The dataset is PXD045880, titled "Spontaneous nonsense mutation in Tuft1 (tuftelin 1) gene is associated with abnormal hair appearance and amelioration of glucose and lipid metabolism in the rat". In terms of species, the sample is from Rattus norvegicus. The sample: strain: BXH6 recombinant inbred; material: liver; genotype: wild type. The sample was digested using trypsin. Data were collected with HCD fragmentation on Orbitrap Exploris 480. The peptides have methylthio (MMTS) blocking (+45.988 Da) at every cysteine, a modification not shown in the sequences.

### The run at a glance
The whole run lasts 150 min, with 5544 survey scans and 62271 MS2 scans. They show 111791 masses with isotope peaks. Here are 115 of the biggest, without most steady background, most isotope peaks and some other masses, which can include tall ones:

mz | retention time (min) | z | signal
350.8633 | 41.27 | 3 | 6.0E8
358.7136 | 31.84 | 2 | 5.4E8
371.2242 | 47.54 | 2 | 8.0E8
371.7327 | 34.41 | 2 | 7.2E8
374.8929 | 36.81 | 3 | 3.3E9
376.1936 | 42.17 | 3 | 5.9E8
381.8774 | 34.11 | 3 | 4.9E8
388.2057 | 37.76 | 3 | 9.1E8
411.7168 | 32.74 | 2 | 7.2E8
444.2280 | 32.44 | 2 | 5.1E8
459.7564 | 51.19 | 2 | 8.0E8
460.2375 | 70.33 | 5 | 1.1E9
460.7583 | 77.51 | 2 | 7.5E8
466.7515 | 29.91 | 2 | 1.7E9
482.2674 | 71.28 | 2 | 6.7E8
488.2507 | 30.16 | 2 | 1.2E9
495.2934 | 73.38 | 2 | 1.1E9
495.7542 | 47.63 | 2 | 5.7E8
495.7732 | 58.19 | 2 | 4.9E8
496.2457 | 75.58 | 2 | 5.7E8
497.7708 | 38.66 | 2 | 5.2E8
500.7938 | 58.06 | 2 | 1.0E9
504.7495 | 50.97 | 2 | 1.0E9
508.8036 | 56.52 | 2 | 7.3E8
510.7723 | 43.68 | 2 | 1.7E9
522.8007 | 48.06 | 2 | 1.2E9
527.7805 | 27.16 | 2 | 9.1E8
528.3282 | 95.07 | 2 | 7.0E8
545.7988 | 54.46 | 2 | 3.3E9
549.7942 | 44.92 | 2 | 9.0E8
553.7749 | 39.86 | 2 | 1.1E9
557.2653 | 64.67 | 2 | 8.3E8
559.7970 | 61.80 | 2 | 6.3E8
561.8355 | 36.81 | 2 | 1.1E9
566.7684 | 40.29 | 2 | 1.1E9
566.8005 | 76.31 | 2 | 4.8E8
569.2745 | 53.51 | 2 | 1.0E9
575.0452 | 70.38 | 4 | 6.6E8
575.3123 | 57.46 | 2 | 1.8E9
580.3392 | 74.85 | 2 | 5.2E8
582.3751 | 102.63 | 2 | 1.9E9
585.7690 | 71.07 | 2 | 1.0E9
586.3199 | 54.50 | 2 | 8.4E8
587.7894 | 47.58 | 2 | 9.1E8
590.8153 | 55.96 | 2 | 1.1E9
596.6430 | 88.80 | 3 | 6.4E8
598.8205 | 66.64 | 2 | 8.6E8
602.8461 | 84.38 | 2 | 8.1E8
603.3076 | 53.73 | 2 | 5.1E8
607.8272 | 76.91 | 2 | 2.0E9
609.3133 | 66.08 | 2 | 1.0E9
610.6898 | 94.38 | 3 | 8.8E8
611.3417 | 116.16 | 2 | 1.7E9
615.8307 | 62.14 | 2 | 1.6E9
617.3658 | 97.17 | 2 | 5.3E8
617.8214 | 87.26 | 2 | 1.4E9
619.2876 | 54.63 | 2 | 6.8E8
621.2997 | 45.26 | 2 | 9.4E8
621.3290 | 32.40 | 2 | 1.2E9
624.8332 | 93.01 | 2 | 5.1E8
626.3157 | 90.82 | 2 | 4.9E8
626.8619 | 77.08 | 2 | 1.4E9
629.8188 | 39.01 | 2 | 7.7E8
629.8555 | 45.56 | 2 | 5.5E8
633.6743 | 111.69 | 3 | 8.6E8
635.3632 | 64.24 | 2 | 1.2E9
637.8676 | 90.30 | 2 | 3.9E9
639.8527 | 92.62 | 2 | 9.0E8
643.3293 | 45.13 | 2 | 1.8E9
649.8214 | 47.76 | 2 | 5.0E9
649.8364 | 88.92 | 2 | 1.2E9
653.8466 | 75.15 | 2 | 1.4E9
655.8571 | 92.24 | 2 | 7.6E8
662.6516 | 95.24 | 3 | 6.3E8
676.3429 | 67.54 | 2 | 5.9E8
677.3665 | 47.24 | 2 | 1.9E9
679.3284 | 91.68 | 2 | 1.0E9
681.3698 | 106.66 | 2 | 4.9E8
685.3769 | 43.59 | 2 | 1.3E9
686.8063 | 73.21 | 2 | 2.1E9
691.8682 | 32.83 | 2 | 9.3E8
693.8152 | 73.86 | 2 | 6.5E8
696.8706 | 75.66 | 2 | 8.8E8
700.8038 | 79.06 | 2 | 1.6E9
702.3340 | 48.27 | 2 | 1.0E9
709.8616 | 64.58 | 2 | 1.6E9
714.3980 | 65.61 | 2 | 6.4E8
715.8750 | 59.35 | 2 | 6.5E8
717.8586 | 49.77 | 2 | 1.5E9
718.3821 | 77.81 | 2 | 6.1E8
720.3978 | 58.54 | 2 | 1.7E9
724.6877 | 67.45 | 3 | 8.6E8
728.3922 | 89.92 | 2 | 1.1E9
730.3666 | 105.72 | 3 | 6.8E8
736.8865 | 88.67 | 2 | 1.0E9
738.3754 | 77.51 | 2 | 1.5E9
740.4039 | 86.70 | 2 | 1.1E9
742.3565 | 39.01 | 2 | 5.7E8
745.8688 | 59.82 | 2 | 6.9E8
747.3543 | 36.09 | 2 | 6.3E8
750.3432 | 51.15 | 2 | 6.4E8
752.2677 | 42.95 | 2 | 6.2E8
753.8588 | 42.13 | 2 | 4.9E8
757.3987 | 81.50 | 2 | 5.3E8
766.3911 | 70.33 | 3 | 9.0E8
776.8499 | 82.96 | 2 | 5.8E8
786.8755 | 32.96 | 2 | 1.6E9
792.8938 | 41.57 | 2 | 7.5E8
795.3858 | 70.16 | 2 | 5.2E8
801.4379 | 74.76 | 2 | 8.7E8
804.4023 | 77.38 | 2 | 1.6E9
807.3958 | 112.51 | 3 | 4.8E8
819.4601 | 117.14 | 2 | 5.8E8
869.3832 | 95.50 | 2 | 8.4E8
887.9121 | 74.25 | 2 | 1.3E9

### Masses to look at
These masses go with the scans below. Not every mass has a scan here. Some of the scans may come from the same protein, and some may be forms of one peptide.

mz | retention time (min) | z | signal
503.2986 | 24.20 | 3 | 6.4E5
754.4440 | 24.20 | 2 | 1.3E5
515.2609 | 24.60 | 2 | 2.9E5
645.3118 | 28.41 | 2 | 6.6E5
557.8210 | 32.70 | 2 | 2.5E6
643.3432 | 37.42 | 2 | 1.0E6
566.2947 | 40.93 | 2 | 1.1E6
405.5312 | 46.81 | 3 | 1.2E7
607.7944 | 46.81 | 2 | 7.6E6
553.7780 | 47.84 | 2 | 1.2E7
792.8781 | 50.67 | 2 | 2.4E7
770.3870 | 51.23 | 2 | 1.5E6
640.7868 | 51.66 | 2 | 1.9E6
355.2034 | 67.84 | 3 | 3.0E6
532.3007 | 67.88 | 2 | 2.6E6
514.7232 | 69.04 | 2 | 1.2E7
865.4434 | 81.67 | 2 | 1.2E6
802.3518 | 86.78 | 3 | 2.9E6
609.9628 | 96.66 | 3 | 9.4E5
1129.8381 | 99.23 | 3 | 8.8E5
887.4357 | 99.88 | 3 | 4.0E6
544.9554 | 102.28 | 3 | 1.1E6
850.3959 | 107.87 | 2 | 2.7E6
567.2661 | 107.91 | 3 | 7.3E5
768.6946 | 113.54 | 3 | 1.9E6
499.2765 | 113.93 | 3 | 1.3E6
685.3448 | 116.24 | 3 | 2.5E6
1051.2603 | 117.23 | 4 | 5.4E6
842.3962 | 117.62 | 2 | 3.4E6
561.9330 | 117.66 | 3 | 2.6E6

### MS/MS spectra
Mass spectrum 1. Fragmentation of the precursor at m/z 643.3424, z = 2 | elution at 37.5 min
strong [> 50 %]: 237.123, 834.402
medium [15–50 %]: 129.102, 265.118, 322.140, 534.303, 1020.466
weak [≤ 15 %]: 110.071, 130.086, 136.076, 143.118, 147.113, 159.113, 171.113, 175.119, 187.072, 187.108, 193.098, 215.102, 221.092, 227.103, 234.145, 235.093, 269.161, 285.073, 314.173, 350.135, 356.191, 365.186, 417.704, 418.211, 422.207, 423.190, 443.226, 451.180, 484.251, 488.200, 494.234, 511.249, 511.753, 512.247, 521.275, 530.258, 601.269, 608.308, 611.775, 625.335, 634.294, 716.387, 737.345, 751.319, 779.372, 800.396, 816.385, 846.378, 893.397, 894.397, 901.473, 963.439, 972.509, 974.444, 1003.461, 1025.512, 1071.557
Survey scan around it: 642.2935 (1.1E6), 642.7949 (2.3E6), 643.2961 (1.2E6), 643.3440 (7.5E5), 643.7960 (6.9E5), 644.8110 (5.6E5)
Top hit: DVVAGQEAQIQK (very likely)
Labelled peaks:
129.102 y1-18
130.086 y1-17
147.113 y1
187.108 a2
215.102 b2
314.173 b3
716.387 y6
901.473 y8
972.509 y9

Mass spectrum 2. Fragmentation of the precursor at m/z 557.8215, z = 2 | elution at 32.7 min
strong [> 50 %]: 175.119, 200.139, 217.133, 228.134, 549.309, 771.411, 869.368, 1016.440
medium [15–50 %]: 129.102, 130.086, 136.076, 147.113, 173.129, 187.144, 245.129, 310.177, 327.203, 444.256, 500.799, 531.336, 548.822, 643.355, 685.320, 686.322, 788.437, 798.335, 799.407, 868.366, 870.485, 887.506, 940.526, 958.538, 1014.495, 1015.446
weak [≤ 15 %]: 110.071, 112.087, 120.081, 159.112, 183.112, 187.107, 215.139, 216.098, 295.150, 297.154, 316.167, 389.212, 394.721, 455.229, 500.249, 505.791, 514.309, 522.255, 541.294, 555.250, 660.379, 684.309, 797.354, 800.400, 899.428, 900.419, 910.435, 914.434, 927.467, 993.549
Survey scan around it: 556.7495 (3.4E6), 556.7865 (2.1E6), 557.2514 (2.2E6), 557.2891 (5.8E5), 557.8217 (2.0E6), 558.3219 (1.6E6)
Top hit: NLVQESLRR (very likely)
Labelled peaks:
112.087 Imm-R-17
175.119 y1
200.139 a2
228.134 b2
310.177 b3-17
327.203 b3
394.721 y6(2+)
444.256 y7(2+)
500.799 y8(2+)
514.309 y4-17
531.336 y4
549.309 p-17(2+)
643.355 y5-17
660.379 y5
771.411 y6-17
788.437 y6
870.485 y7-17
887.506 y7
940.526 b8

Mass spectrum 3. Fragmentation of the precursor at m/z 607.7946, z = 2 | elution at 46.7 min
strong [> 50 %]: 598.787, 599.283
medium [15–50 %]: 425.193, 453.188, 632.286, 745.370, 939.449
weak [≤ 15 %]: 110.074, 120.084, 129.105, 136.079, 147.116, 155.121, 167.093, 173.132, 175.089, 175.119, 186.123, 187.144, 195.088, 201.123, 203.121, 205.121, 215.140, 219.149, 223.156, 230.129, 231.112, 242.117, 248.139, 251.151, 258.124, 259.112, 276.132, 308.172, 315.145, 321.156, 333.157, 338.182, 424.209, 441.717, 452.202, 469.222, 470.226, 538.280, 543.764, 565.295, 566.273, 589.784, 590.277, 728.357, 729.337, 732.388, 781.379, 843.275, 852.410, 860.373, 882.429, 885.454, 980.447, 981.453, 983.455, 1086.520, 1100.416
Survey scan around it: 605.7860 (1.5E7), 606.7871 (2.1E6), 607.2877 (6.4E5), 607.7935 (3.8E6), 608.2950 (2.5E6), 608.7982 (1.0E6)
Top hit: QFGHIYMYR (near certain)
Labelled peaks:
167.093 internal-GH-28
175.119 y1
195.088 internal-GH
223.156 internal-HI-28
248.139 a2
251.151 internal-HI
258.124 b2-18
276.132 b2
308.172 internal-GHI
315.145 b3-18
321.156 y2-17
333.157 b3
338.182 y2
441.717 y6(2+)
452.202 b4-18
453.188 b4-17
469.222 y3
470.226 y7(2+)
543.764 y8(2+)
566.273 b5-17
598.787 p-18(2+)
599.283 p-17(2+)
632.286 y4
728.357 b6-18
729.337 b6-17
745.370 y5
860.373 b7-17
882.429 y6
939.449 y7
1086.520 y8

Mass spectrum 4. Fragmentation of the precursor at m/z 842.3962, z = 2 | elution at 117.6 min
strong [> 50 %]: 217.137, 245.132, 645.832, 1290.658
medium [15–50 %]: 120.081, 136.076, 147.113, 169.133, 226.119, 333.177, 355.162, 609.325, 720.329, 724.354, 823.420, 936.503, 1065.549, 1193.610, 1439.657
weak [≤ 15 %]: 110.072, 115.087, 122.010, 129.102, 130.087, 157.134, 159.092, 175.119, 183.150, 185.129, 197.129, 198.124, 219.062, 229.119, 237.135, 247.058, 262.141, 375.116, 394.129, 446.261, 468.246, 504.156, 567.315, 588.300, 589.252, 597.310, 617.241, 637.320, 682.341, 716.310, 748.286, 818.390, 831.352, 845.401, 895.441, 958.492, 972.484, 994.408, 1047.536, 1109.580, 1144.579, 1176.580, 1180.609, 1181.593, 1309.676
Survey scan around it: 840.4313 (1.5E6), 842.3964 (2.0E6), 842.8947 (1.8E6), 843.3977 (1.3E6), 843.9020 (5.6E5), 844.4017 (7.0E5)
Top hit: LMCPQEIVDYIADK (near certain)
Labelled peaks:
129.102 y1-18
130.087 y1-17
136.076 Imm-Y
147.113 y1
157.134 internal-IA-28
185.129 internal-IA
198.124 internal-PQ-28
217.137 a2
219.062 internal-CP-28
226.119 internal-PQ
245.132 b2
247.058 internal-CP
262.141 y2
333.177 y3
355.162 internal-PQE
375.116 internal-CPQ
394.129 b3
446.261 y4
468.246 internal-PQEI
504.156 internal-CPQE
567.315 internal-PQEIV
588.300 y10-18(2+)
597.310 y10(2+)
609.325 y5
637.320 y11-17(2+)
645.832 y11(2+)
682.341 internal-PQEIVD
720.329 y12(2+)
724.354 y6
748.286 b6
823.420 y7
936.503 y8
1047.536 y9-18
1065.549 y9
1176.580 y10-17
1193.610 y10
1290.658 y11
1439.657 y12

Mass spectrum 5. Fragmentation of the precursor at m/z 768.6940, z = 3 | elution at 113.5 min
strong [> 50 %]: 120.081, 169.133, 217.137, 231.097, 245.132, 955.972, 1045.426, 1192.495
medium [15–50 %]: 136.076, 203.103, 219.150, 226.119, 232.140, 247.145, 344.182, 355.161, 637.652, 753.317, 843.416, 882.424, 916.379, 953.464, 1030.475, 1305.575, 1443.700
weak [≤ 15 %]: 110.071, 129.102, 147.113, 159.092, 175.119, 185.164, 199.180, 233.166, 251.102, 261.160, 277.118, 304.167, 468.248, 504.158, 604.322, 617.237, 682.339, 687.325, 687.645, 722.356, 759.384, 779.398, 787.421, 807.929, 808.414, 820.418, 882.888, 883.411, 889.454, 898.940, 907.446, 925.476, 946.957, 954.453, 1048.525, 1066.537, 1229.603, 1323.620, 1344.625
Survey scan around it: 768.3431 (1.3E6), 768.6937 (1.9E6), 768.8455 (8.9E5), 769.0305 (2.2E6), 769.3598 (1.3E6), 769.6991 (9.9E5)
Against scan 4, this peptide measures about 620.28 Da heavier. The peaks in common include scan 4's b2. Moved by the same mass: that scan's y2 to 882.424 (y7 here), y3 to 953.464 (y8 here), y4 to 1066.537 (y9 here), y5 to 1229.603 (y10 here), y6 to 1344.625 (y11 here).
Top hit: LMCPQEIVDYIADKKDVYD (near certain)
Labelled peaks:
136.076 Imm-Y
217.137 a2
245.132 b2
355.161 internal-PQE
468.248 internal-PQEI
504.158 internal-CPQE
637.652 y16(3+)
682.339 internal-PQEIVD
722.356 y12(2+)
843.416 y14(2+)
882.424 y7
898.940 y15-17(2+)
907.446 y15(2+)
946.957 y16-18(2+)
953.464 y8
955.972 y16(2+)
1030.475 y17(2+)
1048.525 y9-18
1066.537 y9
1229.603 y10
1344.625 y11
1443.700 y12

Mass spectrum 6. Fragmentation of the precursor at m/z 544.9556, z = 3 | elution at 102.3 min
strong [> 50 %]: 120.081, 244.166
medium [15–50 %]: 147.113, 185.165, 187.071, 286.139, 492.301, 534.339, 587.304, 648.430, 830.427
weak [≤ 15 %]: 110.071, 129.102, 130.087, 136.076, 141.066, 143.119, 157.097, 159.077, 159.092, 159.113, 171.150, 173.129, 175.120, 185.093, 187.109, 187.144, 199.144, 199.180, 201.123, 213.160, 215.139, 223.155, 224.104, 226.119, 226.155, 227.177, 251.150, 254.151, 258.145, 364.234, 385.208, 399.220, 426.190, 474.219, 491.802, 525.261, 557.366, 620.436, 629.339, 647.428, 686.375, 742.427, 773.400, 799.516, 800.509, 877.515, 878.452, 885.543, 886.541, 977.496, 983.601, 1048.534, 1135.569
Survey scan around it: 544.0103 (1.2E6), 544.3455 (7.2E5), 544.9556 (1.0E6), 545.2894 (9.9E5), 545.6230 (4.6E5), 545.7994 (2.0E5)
Top hit: ADVVISAFGSVLDDPK (near certain)
Labelled peaks:
120.081 Imm-F
129.102 y1-18
130.087 y1-17
147.113 y1
159.077 a2
159.113 internal-SV-28
171.150 internal-VV-28
173.129 internal-IS-28
185.165 internal-VI-28
187.071 b2
187.109 internal-SV
199.144 internal-VV
201.123 internal-IS
213.160 internal-VI
226.155 y2-18
244.166 y2
258.145 a3
286.139 b3
385.208 b4
474.219 y4
587.304 y5
686.375 y6
773.400 y7
830.427 y8
977.496 y9
1048.534 y10
1135.569 y11

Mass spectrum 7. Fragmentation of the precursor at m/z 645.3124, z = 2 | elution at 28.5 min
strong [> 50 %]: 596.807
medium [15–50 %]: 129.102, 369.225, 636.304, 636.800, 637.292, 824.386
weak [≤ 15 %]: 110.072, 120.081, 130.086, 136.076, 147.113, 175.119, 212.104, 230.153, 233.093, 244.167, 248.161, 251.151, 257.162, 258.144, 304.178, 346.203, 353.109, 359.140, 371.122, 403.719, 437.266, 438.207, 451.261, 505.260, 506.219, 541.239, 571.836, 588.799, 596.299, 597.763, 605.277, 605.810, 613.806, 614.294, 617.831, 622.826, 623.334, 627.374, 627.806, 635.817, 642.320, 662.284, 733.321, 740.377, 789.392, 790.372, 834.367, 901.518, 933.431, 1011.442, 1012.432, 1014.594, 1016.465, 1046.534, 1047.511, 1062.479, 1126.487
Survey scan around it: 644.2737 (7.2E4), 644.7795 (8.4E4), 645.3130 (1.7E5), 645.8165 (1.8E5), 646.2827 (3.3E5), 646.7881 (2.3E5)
Top hit: QDGSLFHQETK (near certain)
Labelled peaks:
110.072 Imm-H
120.081 Imm-F
129.102 y1-18
130.086 y1-17
147.113 y1
230.153 y2-18
248.161 y2
258.144 internal-GSL
371.122 b4-17
505.260 y4
636.304 p-18(2+)
636.800 p-17(2+)
642.320 y5
789.392 y6
1046.534 y9
1126.487 b10-17

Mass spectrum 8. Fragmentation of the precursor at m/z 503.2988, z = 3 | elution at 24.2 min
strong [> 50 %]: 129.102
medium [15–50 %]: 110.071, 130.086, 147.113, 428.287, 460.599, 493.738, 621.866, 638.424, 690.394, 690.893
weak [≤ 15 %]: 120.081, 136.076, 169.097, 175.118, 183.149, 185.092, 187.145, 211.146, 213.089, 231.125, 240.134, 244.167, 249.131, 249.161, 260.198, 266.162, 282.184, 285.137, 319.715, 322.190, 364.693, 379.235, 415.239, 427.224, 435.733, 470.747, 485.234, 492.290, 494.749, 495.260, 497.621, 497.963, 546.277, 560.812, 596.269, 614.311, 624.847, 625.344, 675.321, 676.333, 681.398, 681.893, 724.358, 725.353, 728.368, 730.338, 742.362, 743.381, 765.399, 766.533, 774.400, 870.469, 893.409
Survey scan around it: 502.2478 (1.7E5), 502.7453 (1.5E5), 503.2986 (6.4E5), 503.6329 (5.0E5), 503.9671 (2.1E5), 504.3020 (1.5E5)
Top hit: KHFNSQKPIPAIK (near certain)
Labelled peaks:
110.071 Imm-H
120.081 Imm-F
129.102 y1-18
130.086 y1-17
147.113 y1
169.097 internal-PA
183.149 internal-PI-28
211.146 internal-PI
249.131 b2-17
260.198 y2
266.162 b2
282.184 internal-IPA
285.137 internal-HF
319.715 y6(2+)
379.235 internal-PIPA
427.224 b7-17(2+)
428.287 y4
435.733 b7(2+)
460.599 y12(3+)
497.621 p-17(3+)
614.311 b5
621.866 y11(2+)
624.847 b11(2+)
625.344 b11(2+) isotope
638.424 y6
681.398 b12(2+)
690.394 y12(2+)
690.893 y12(2+) isotope
724.358 b6-18
742.362 b6
870.469 b7

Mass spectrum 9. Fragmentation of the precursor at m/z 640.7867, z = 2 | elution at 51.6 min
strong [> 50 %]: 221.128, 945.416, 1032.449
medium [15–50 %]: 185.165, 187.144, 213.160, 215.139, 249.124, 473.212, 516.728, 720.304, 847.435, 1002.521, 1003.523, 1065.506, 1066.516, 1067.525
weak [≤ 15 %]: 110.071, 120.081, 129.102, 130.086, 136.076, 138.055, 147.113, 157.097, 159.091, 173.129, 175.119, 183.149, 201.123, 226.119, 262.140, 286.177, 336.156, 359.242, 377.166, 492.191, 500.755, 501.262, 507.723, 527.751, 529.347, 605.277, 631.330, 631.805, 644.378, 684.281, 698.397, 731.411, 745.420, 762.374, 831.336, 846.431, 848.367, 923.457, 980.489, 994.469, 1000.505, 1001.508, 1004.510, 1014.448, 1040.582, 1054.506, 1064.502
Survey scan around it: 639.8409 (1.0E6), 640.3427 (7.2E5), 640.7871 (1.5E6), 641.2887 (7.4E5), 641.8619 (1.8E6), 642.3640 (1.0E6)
Top hit: TFSPQDLDDDK (near certain)
Labelled peaks:
120.081 Imm-F
129.102 y1-18
130.086 y1-17
147.113 y1
221.128 a2
226.119 internal-PQ
249.124 b2
262.140 y2
336.156 b3
377.166 y3
473.212 y8(2+)
492.191 y4
507.723 y9-18(2+)
516.728 y9(2+)
605.277 y5
684.281 internal-PQDLDD
720.304 y6
831.336 y7-17
848.367 y7
945.416 y8
1014.448 y9-18
1032.449 y9

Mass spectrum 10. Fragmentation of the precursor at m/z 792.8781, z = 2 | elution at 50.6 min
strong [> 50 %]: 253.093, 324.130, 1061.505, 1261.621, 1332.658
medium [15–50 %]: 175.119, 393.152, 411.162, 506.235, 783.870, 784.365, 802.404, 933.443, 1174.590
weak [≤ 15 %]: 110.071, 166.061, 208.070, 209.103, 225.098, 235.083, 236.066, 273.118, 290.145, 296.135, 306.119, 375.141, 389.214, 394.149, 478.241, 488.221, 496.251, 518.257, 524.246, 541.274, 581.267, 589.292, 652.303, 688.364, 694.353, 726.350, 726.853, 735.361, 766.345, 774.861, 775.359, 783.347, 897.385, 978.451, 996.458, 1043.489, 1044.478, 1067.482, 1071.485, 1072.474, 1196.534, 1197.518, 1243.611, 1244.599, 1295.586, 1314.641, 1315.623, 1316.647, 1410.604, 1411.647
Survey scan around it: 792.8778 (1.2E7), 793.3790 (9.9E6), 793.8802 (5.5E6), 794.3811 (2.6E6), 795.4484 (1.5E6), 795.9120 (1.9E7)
Top hit: DHASIQMNVAEVDR (near certain)
Labelled peaks:
110.071 Imm-H
175.119 y1
209.103 internal-HA
225.098 a2
235.083 b2-18
253.093 b2
273.118 y2-17
290.145 y2
296.135 a3
306.119 b3-18
324.130 b3
389.214 y3
393.152 b4-18
411.162 b4
496.251 a5
506.235 b5-18
518.257 y4
524.246 b5
589.292 y5
652.303 b6
688.364 y6
726.350 y13-18(2+)
726.853 y13-17(2+)
735.361 y13(2+)
783.347 b7
783.870 p-18(2+)
784.365 p-17(2+)
802.404 y7
897.385 b8
933.443 y8
978.451 b9-18
996.458 b9
1043.489 y9-18
1044.478 y9-17
1061.505 y9
1067.482 b10
1174.590 y10
1196.534 b11
1243.611 y11-18
1244.599 y11-17
1261.621 y11
1314.641 y12-18
1315.623 y12-17
1332.658 y12

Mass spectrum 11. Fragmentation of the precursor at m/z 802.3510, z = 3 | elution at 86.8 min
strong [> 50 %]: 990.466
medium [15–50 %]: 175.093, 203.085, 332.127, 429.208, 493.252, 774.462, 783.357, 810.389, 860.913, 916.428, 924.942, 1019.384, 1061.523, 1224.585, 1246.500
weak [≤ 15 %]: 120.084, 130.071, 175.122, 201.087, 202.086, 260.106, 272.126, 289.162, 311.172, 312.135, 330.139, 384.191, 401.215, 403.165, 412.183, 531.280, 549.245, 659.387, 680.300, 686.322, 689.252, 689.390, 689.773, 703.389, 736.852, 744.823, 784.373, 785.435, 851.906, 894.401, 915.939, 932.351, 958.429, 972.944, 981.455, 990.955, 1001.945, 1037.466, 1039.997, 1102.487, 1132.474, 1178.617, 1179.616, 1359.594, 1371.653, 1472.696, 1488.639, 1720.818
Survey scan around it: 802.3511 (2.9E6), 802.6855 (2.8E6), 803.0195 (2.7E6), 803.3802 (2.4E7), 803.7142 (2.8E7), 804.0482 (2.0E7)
Top hit: MAEASGADALELNLSCPHGMGER (near certain)
Labelled peaks:
175.093 a2
175.122 y1
203.085 b2
272.126 internal-AEA
332.127 b3
403.165 b4
549.245 y5
680.300 y12(2+)
744.823 y13(2+)
783.357 y7
894.401 y16(2+)
932.351 y8
958.429 y18(2+)
1001.945 y19(2+)
1019.384 y9
1037.466 y20(2+)
1132.474 y10
1246.500 y11
1359.594 y12
1488.639 y13

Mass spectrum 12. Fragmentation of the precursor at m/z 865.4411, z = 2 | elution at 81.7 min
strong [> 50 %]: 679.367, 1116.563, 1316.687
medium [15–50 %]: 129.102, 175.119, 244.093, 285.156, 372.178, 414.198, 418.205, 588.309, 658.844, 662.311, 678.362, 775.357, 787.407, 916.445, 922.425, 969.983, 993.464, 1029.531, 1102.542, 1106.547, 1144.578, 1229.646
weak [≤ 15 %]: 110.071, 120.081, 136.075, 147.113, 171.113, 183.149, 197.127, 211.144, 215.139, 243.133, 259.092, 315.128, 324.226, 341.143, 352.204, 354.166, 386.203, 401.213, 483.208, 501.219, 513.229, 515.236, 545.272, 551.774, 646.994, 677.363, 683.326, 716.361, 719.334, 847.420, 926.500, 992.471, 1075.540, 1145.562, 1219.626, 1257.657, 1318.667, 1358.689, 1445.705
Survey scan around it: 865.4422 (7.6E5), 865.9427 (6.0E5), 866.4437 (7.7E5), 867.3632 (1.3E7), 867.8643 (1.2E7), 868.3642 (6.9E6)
Top hit: ELEELSLEAQGIGADR (near certain)
Labelled peaks:
175.119 y1
215.139 a2
243.133 b2
244.093 internal-GAD
354.166 b3-18
372.178 b3
418.205 y4
483.208 b4-18
501.219 b4
588.309 y6
683.326 b6-18
716.361 y7
787.407 y8
916.445 y9
1029.531 y10
1116.563 y11
1229.646 y12
1358.689 y13

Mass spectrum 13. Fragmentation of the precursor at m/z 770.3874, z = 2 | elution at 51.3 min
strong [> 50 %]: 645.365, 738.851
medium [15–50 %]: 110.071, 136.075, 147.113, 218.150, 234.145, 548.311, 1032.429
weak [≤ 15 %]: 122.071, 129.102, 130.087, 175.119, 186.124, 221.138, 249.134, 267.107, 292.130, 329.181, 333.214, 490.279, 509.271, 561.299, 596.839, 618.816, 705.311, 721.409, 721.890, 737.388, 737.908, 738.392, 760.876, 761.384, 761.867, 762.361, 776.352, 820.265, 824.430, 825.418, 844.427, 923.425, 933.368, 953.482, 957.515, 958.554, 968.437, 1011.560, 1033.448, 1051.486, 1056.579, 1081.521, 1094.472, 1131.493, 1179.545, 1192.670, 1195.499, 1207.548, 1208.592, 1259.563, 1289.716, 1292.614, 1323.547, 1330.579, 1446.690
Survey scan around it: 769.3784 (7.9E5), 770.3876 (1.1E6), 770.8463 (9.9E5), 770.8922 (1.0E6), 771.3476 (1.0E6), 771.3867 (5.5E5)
Top hit: CTPPHVENAVIVSK (near certain)
Labelled peaks:
110.071 Imm-H
129.102 y1-18
130.087 y1-17
147.113 y1
234.145 y2
333.214 y3
548.311 y10(2+)
596.839 y11(2+)
645.365 y12(2+)
761.384 p-18(2+)
761.867 p-17(2+)
958.554 y9
1094.472 b10
1192.670 y11
1207.548 b11
1289.716 y12

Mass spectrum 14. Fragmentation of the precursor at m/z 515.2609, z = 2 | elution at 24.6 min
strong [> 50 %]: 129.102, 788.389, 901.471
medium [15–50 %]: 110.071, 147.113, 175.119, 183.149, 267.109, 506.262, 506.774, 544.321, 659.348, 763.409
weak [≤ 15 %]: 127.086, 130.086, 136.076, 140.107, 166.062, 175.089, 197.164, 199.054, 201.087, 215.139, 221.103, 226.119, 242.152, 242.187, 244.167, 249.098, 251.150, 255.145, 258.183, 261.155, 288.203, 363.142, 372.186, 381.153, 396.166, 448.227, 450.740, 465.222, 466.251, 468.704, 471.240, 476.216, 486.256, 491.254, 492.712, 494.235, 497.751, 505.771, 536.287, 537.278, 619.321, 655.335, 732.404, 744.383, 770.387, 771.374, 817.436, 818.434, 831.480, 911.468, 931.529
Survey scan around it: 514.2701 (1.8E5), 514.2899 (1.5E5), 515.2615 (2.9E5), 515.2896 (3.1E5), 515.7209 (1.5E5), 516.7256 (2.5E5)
Top hit: EHNIFQNK (near certain)
Labelled peaks:
110.071 Imm-H
129.102 y1-18
130.086 y1-17
147.113 y1
249.098 b2-18
261.155 y2
267.109 b2
363.142 b3-18
372.186 y3-17
381.153 b3
450.740 y7(2+)
494.235 b4
506.262 p-18(2+)
536.287 y4
763.409 y6

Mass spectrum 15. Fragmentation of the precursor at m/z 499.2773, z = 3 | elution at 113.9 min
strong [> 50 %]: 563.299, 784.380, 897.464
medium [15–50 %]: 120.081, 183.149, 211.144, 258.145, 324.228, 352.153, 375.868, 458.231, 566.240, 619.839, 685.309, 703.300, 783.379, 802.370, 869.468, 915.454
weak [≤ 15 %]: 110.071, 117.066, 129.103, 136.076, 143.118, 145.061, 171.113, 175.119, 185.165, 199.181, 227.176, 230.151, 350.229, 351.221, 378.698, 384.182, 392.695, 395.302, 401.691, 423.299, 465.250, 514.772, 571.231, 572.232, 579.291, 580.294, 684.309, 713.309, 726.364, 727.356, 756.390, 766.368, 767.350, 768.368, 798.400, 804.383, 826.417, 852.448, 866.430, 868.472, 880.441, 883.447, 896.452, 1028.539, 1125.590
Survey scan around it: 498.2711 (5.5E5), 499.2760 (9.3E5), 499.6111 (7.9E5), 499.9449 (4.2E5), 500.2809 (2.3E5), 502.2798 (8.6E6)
Top hit: SGILPILVHCLER (near certain)
Labelled peaks:
110.071 Imm-H
117.066 a2
145.061 b2
175.119 y1
230.151 a3
258.145 b3
324.228 internal-ILP
352.153 y5(2+)
401.691 y6(2+)
423.299 internal-PILV
458.231 y7(2+)
514.772 y8(2+)
563.299 y9(2+)
566.240 y4
619.839 y10(2+)
703.300 y5
802.370 y6
915.454 y7
1028.539 y8
1125.590 y9

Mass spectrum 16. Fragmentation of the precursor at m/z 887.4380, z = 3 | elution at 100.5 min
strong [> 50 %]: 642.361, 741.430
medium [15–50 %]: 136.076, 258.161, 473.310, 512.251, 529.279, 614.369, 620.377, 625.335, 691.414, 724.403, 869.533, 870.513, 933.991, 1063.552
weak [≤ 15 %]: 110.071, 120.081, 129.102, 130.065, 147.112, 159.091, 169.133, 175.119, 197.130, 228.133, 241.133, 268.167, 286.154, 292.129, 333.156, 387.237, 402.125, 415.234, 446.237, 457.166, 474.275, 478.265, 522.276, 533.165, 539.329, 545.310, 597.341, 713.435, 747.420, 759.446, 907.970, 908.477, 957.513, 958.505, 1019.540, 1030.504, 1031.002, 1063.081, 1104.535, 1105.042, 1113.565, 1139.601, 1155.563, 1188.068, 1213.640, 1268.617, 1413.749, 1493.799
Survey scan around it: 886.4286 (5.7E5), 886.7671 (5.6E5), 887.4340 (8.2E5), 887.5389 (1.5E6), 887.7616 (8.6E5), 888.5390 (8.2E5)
Top hit: WVCTSGNPQDLTVTDHLATSVLEK (very likely)
Labelled peaks:
110.071 Imm-H
129.102 y1-18
147.112 y1
159.091 Imm-W
258.161 a2
286.154 b2
747.420 y7
933.991 y17(2+)
1105.042 y21-17(2+)
1113.565 y21(2+)
1188.068 y22(2+)
1213.640 y11
1413.749 y13

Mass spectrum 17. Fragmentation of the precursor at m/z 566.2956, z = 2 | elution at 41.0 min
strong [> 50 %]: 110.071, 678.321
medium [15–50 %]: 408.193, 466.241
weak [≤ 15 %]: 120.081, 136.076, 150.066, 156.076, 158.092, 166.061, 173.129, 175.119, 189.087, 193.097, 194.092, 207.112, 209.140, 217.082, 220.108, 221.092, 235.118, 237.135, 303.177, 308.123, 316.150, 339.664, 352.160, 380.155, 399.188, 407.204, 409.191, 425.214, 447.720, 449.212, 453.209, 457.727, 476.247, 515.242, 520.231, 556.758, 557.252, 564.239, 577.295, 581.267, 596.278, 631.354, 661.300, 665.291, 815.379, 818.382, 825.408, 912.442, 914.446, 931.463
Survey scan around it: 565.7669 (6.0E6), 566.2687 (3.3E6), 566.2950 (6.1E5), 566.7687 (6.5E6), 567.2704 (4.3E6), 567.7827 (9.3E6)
Top hit: no reliable match

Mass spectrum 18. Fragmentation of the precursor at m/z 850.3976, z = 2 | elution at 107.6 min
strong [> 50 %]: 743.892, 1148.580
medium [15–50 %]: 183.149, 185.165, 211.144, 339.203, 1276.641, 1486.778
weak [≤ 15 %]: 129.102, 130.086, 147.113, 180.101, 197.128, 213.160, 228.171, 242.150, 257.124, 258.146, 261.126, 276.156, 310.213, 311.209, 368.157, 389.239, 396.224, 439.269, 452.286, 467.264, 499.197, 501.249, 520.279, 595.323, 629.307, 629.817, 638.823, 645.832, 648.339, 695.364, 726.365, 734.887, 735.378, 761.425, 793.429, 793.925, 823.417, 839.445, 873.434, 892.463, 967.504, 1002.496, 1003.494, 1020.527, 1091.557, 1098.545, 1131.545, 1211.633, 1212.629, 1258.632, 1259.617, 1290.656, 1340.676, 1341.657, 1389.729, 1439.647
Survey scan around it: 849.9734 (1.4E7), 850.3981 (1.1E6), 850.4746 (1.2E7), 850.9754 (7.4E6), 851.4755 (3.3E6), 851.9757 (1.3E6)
Compared with scan 4, the neutral mass is about 16.00 Da heavier. Recurring here: that scan's y1, y7, y11, y11(2+) and y12. Shifted by that mass: scan 4's b2 to 261.126.
Top hit: LM(ox)CPQEIVDYIADK (very likely)
Labelled peaks:
129.102 y1-18
130.086 y1-17
147.113 y1
197.128 b2-64
261.126 b2
645.832 y11(2+)
823.417 y7
1290.656 y11
1439.647 y12
Likely co-fragmented peptide: IVPLQGAQMLQMLEK/2 at m/z 849.97, with b2 213.160, y2 276.156, b3 310.213, y3 389.239, y4 520.279, y5 648.339, y6 761.425, y7 892.463, y8 1020.527, y9 1091.557, y10 1148.580, y11 1276.641, y12 1389.729, y13 1486.778

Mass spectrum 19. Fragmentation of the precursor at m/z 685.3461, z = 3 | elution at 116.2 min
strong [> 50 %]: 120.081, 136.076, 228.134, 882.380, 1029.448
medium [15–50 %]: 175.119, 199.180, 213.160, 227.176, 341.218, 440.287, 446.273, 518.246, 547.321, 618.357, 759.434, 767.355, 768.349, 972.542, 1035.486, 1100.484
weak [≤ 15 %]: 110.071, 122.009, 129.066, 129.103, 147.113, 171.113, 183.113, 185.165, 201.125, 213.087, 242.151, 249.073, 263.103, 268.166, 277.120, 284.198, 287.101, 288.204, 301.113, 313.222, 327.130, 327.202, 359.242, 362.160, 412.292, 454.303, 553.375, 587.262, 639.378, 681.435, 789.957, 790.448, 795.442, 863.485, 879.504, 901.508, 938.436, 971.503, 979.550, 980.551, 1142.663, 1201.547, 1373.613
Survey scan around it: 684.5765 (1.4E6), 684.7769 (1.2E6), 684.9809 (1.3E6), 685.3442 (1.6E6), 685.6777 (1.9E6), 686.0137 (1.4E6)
Top hit: GAVIVLGAGDTAFDCATSALR (near certain)
Labelled peaks:
120.081 Imm-F
129.066 b2
171.113 internal-AV
175.119 y1
185.165 internal-VI-28
213.160 internal-VI
228.134 b3
242.151 internal-LGA
263.103 internal-FD
284.198 internal-AVI
288.204 y2
301.113 internal-GAGD
313.222 a4
341.218 b4
359.242 y3
412.292 a5
440.287 b5
446.273 y4
547.321 y5
553.375 b6
618.357 y6
681.435 b8
767.355 y7
882.380 y8
1029.448 y9
1100.484 y10
1201.547 y11

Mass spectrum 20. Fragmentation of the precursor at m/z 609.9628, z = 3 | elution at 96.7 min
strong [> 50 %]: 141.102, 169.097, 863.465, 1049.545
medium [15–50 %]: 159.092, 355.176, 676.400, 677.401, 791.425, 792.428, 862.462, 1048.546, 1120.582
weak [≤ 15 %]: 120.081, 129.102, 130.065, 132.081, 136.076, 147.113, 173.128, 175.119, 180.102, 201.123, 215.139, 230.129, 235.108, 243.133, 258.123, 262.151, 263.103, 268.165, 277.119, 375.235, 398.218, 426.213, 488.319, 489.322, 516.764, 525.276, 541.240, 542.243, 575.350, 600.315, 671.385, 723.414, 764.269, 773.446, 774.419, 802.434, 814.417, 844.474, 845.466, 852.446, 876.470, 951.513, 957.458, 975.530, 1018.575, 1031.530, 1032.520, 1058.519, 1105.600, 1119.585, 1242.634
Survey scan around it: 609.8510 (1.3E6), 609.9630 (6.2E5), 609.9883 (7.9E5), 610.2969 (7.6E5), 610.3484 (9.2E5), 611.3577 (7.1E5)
Top hit: LM(ox)CPQEIVDYIADKK (very likely)
Labelled peaks:
129.102 y1-18
136.076 Imm-Y
147.113 y1
764.269 b6
852.446 y7
951.513 y8

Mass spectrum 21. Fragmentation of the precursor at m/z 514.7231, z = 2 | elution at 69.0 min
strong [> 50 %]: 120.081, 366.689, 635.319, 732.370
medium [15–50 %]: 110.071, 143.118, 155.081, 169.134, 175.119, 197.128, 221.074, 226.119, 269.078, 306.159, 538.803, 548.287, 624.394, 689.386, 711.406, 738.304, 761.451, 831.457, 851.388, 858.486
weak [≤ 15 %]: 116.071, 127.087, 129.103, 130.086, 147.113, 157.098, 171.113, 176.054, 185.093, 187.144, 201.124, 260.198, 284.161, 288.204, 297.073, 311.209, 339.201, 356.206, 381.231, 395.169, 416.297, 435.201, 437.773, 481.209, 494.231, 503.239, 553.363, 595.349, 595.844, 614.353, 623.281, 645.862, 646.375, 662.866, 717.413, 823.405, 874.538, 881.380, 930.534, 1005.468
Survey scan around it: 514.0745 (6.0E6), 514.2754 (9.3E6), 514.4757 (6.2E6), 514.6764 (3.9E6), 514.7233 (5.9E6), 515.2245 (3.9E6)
Top hit: FCPSIEMR (near certain)
Labelled peaks:
120.081 Imm-F
175.119 y1
269.078 a2
297.073 b2
306.159 y2
366.689 y6(2+)
435.201 y3
548.287 y4
635.319 y5
732.370 y6

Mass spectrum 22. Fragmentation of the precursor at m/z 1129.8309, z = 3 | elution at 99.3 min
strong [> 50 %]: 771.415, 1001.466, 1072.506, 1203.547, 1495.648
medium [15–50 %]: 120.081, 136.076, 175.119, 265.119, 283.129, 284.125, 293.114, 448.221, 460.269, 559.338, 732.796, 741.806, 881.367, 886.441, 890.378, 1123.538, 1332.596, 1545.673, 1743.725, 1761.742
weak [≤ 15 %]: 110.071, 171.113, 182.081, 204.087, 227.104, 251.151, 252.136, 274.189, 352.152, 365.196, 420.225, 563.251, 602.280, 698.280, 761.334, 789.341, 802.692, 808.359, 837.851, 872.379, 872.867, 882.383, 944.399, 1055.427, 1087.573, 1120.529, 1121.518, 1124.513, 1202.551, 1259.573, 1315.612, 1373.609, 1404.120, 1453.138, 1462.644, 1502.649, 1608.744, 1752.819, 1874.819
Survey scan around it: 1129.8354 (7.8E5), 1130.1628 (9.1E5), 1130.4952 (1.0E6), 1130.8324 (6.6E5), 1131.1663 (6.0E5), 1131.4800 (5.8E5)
Top hit: EPAPADGSALEHSEEDGSIYEMADDPDVWVR (near certain)
Labelled peaks:
110.071 Imm-H
136.076 Imm-Y
175.119 y1
227.104 b2
265.119 internal-YE-28
274.189 y2
284.125 internal-PAD
293.114 internal-YE
448.221 b5-18
460.269 y3
559.338 y4
563.251 b6-18
602.280 y10(2+)
771.415 y6
837.851 b17-18(2+)
881.367 b18-18(2+)
886.441 y7
890.378 b18(2+)
1001.466 y8
1072.506 y9
1203.547 y10
1332.596 y11
1373.609 b14-18
1404.120 y25(2+)
1453.138 y26-17(2+)
1495.648 y12
1502.649 b15-18
1545.673 y28(2+)
1608.744 y13
1752.819 y15
1761.742 b18-18
1874.819 b19-18

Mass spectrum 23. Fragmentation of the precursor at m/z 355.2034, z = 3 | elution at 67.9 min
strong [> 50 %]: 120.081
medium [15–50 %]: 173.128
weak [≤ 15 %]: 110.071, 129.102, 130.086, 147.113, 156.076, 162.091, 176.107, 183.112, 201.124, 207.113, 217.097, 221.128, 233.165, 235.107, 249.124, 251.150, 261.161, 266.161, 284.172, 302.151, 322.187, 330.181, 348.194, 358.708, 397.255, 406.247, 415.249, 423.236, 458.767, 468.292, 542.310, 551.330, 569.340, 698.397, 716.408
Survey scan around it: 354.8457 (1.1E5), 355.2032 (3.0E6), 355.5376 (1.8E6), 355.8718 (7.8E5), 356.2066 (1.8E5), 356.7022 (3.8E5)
Top hit: FSLFTAIHK (near certain)
Labelled peaks:
110.071 Imm-H
120.081 Imm-F
129.102 y1-18
130.086 y1-17
147.113 y1
173.128 internal-SL-28
183.112 internal-SL-18
201.124 internal-SL
207.113 a2
217.097 b2-18
221.128 internal-FT-28
233.165 internal-LF-28
235.107 b2
249.124 internal-FT
251.150 internal-IH
261.161 internal-LF
266.161 y2-18
284.172 y2
322.187 internal-AIH
330.181 b3-18
348.194 b3
358.708 y6(2+)
397.255 y3
406.247 y7-18(2+)
415.249 y7(2+)
423.236 internal-TAIH
458.767 y8(2+)
468.292 y4
551.330 y5-18
569.340 y5
698.397 y6-18
716.408 y6

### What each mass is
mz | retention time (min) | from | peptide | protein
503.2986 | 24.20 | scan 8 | KHFNSQKPIPAIK | Dpyd
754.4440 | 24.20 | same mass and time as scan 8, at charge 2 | KHFNSQKPIPAIK | Dpyd
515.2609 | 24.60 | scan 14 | EHNIFQNK | Ktn1
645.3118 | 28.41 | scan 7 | QDGSLFHQETK | Ktn1
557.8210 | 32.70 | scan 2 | NLVQESLRR | Uroc1
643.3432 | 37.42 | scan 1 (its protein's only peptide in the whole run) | DVVAGQEAQIQK | Golga1 (rests on one peptide)
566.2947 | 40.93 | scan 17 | unknown | -
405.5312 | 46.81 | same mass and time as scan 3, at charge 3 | QFGHIYMYR | Uroc1
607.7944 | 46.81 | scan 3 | QFGHIYMYR | Uroc1
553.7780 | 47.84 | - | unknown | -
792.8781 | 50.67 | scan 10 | DHASIQMNVAEVDR | Rps21
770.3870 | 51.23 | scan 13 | CTPPHVENAVIVSK | Cr1l
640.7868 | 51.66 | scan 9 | TFSPQDLDDDK | Ptcd3
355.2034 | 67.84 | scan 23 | FSLFTAIHK | Gmpr2
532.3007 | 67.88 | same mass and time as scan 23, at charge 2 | FSLFTAIHK | Gmpr2
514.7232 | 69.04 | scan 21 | FCPSIEMR | Uroc1
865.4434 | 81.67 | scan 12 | ELEELSLEAQGIGADR | Eif5b
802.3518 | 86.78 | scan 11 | MAEASGADALELNLSCPHGMGER | Dpyd
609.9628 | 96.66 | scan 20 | LM(ox)CPQEIVDYIADKK | Ndufab1
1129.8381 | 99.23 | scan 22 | EPAPADGSALEHSEEDGSIYEMADDPDVWVR | Arhgef10l
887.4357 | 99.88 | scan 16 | WVCTSGNPQDLTVTDHLATSVLEK | Uroc1
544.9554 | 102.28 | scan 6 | ADVVISAFGSVLDDPK | a variant or close relative of Dpyd
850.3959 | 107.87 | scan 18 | LM(ox)CPQEIVDYIADK | Ndufab1
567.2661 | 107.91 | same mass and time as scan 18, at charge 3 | LM(ox)CPQEIVDYIADK | Ndufab1
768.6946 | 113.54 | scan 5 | LMCPQEIVDYIADKKDVYD | Ndufab1
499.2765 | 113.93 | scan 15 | SGILPILVHCLER | Kpna4
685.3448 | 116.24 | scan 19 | GAVIVLGAGDTAFDCATSALR | Dpyd
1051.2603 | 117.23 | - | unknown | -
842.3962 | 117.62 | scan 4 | LMCPQEIVDYIADK | Ndufab1
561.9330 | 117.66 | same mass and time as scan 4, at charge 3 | LMCPQEIVDYIADK | Ndufab1

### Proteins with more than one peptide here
- Scans 2, 3, 16 and 21: 4 peptides of Urocanate hydratase (Uroc1, D3ZIC2). These scans cover residues 70-86, 377-385 and 451-474 of its 676 residues.
- Scans 4, 5, 18 and 20: 3 peptides of Acyl carrier protein (Ndufab1, A6I8V9). These scans cover residues 138-156 of its 156 residues.
- Scans 6, 8, 11 and 19: 4 peptides of Dihydropyrimidine dehydrogenase [NADP(+)] (Dpyd, O89000) or of its close relatives.
- Scans 7 and 14: 2 peptides of Kinectin 1 (Ktn1, A0A8I6A4W2). These scans cover residues 191-201 and 388-395 of its 1325 residues.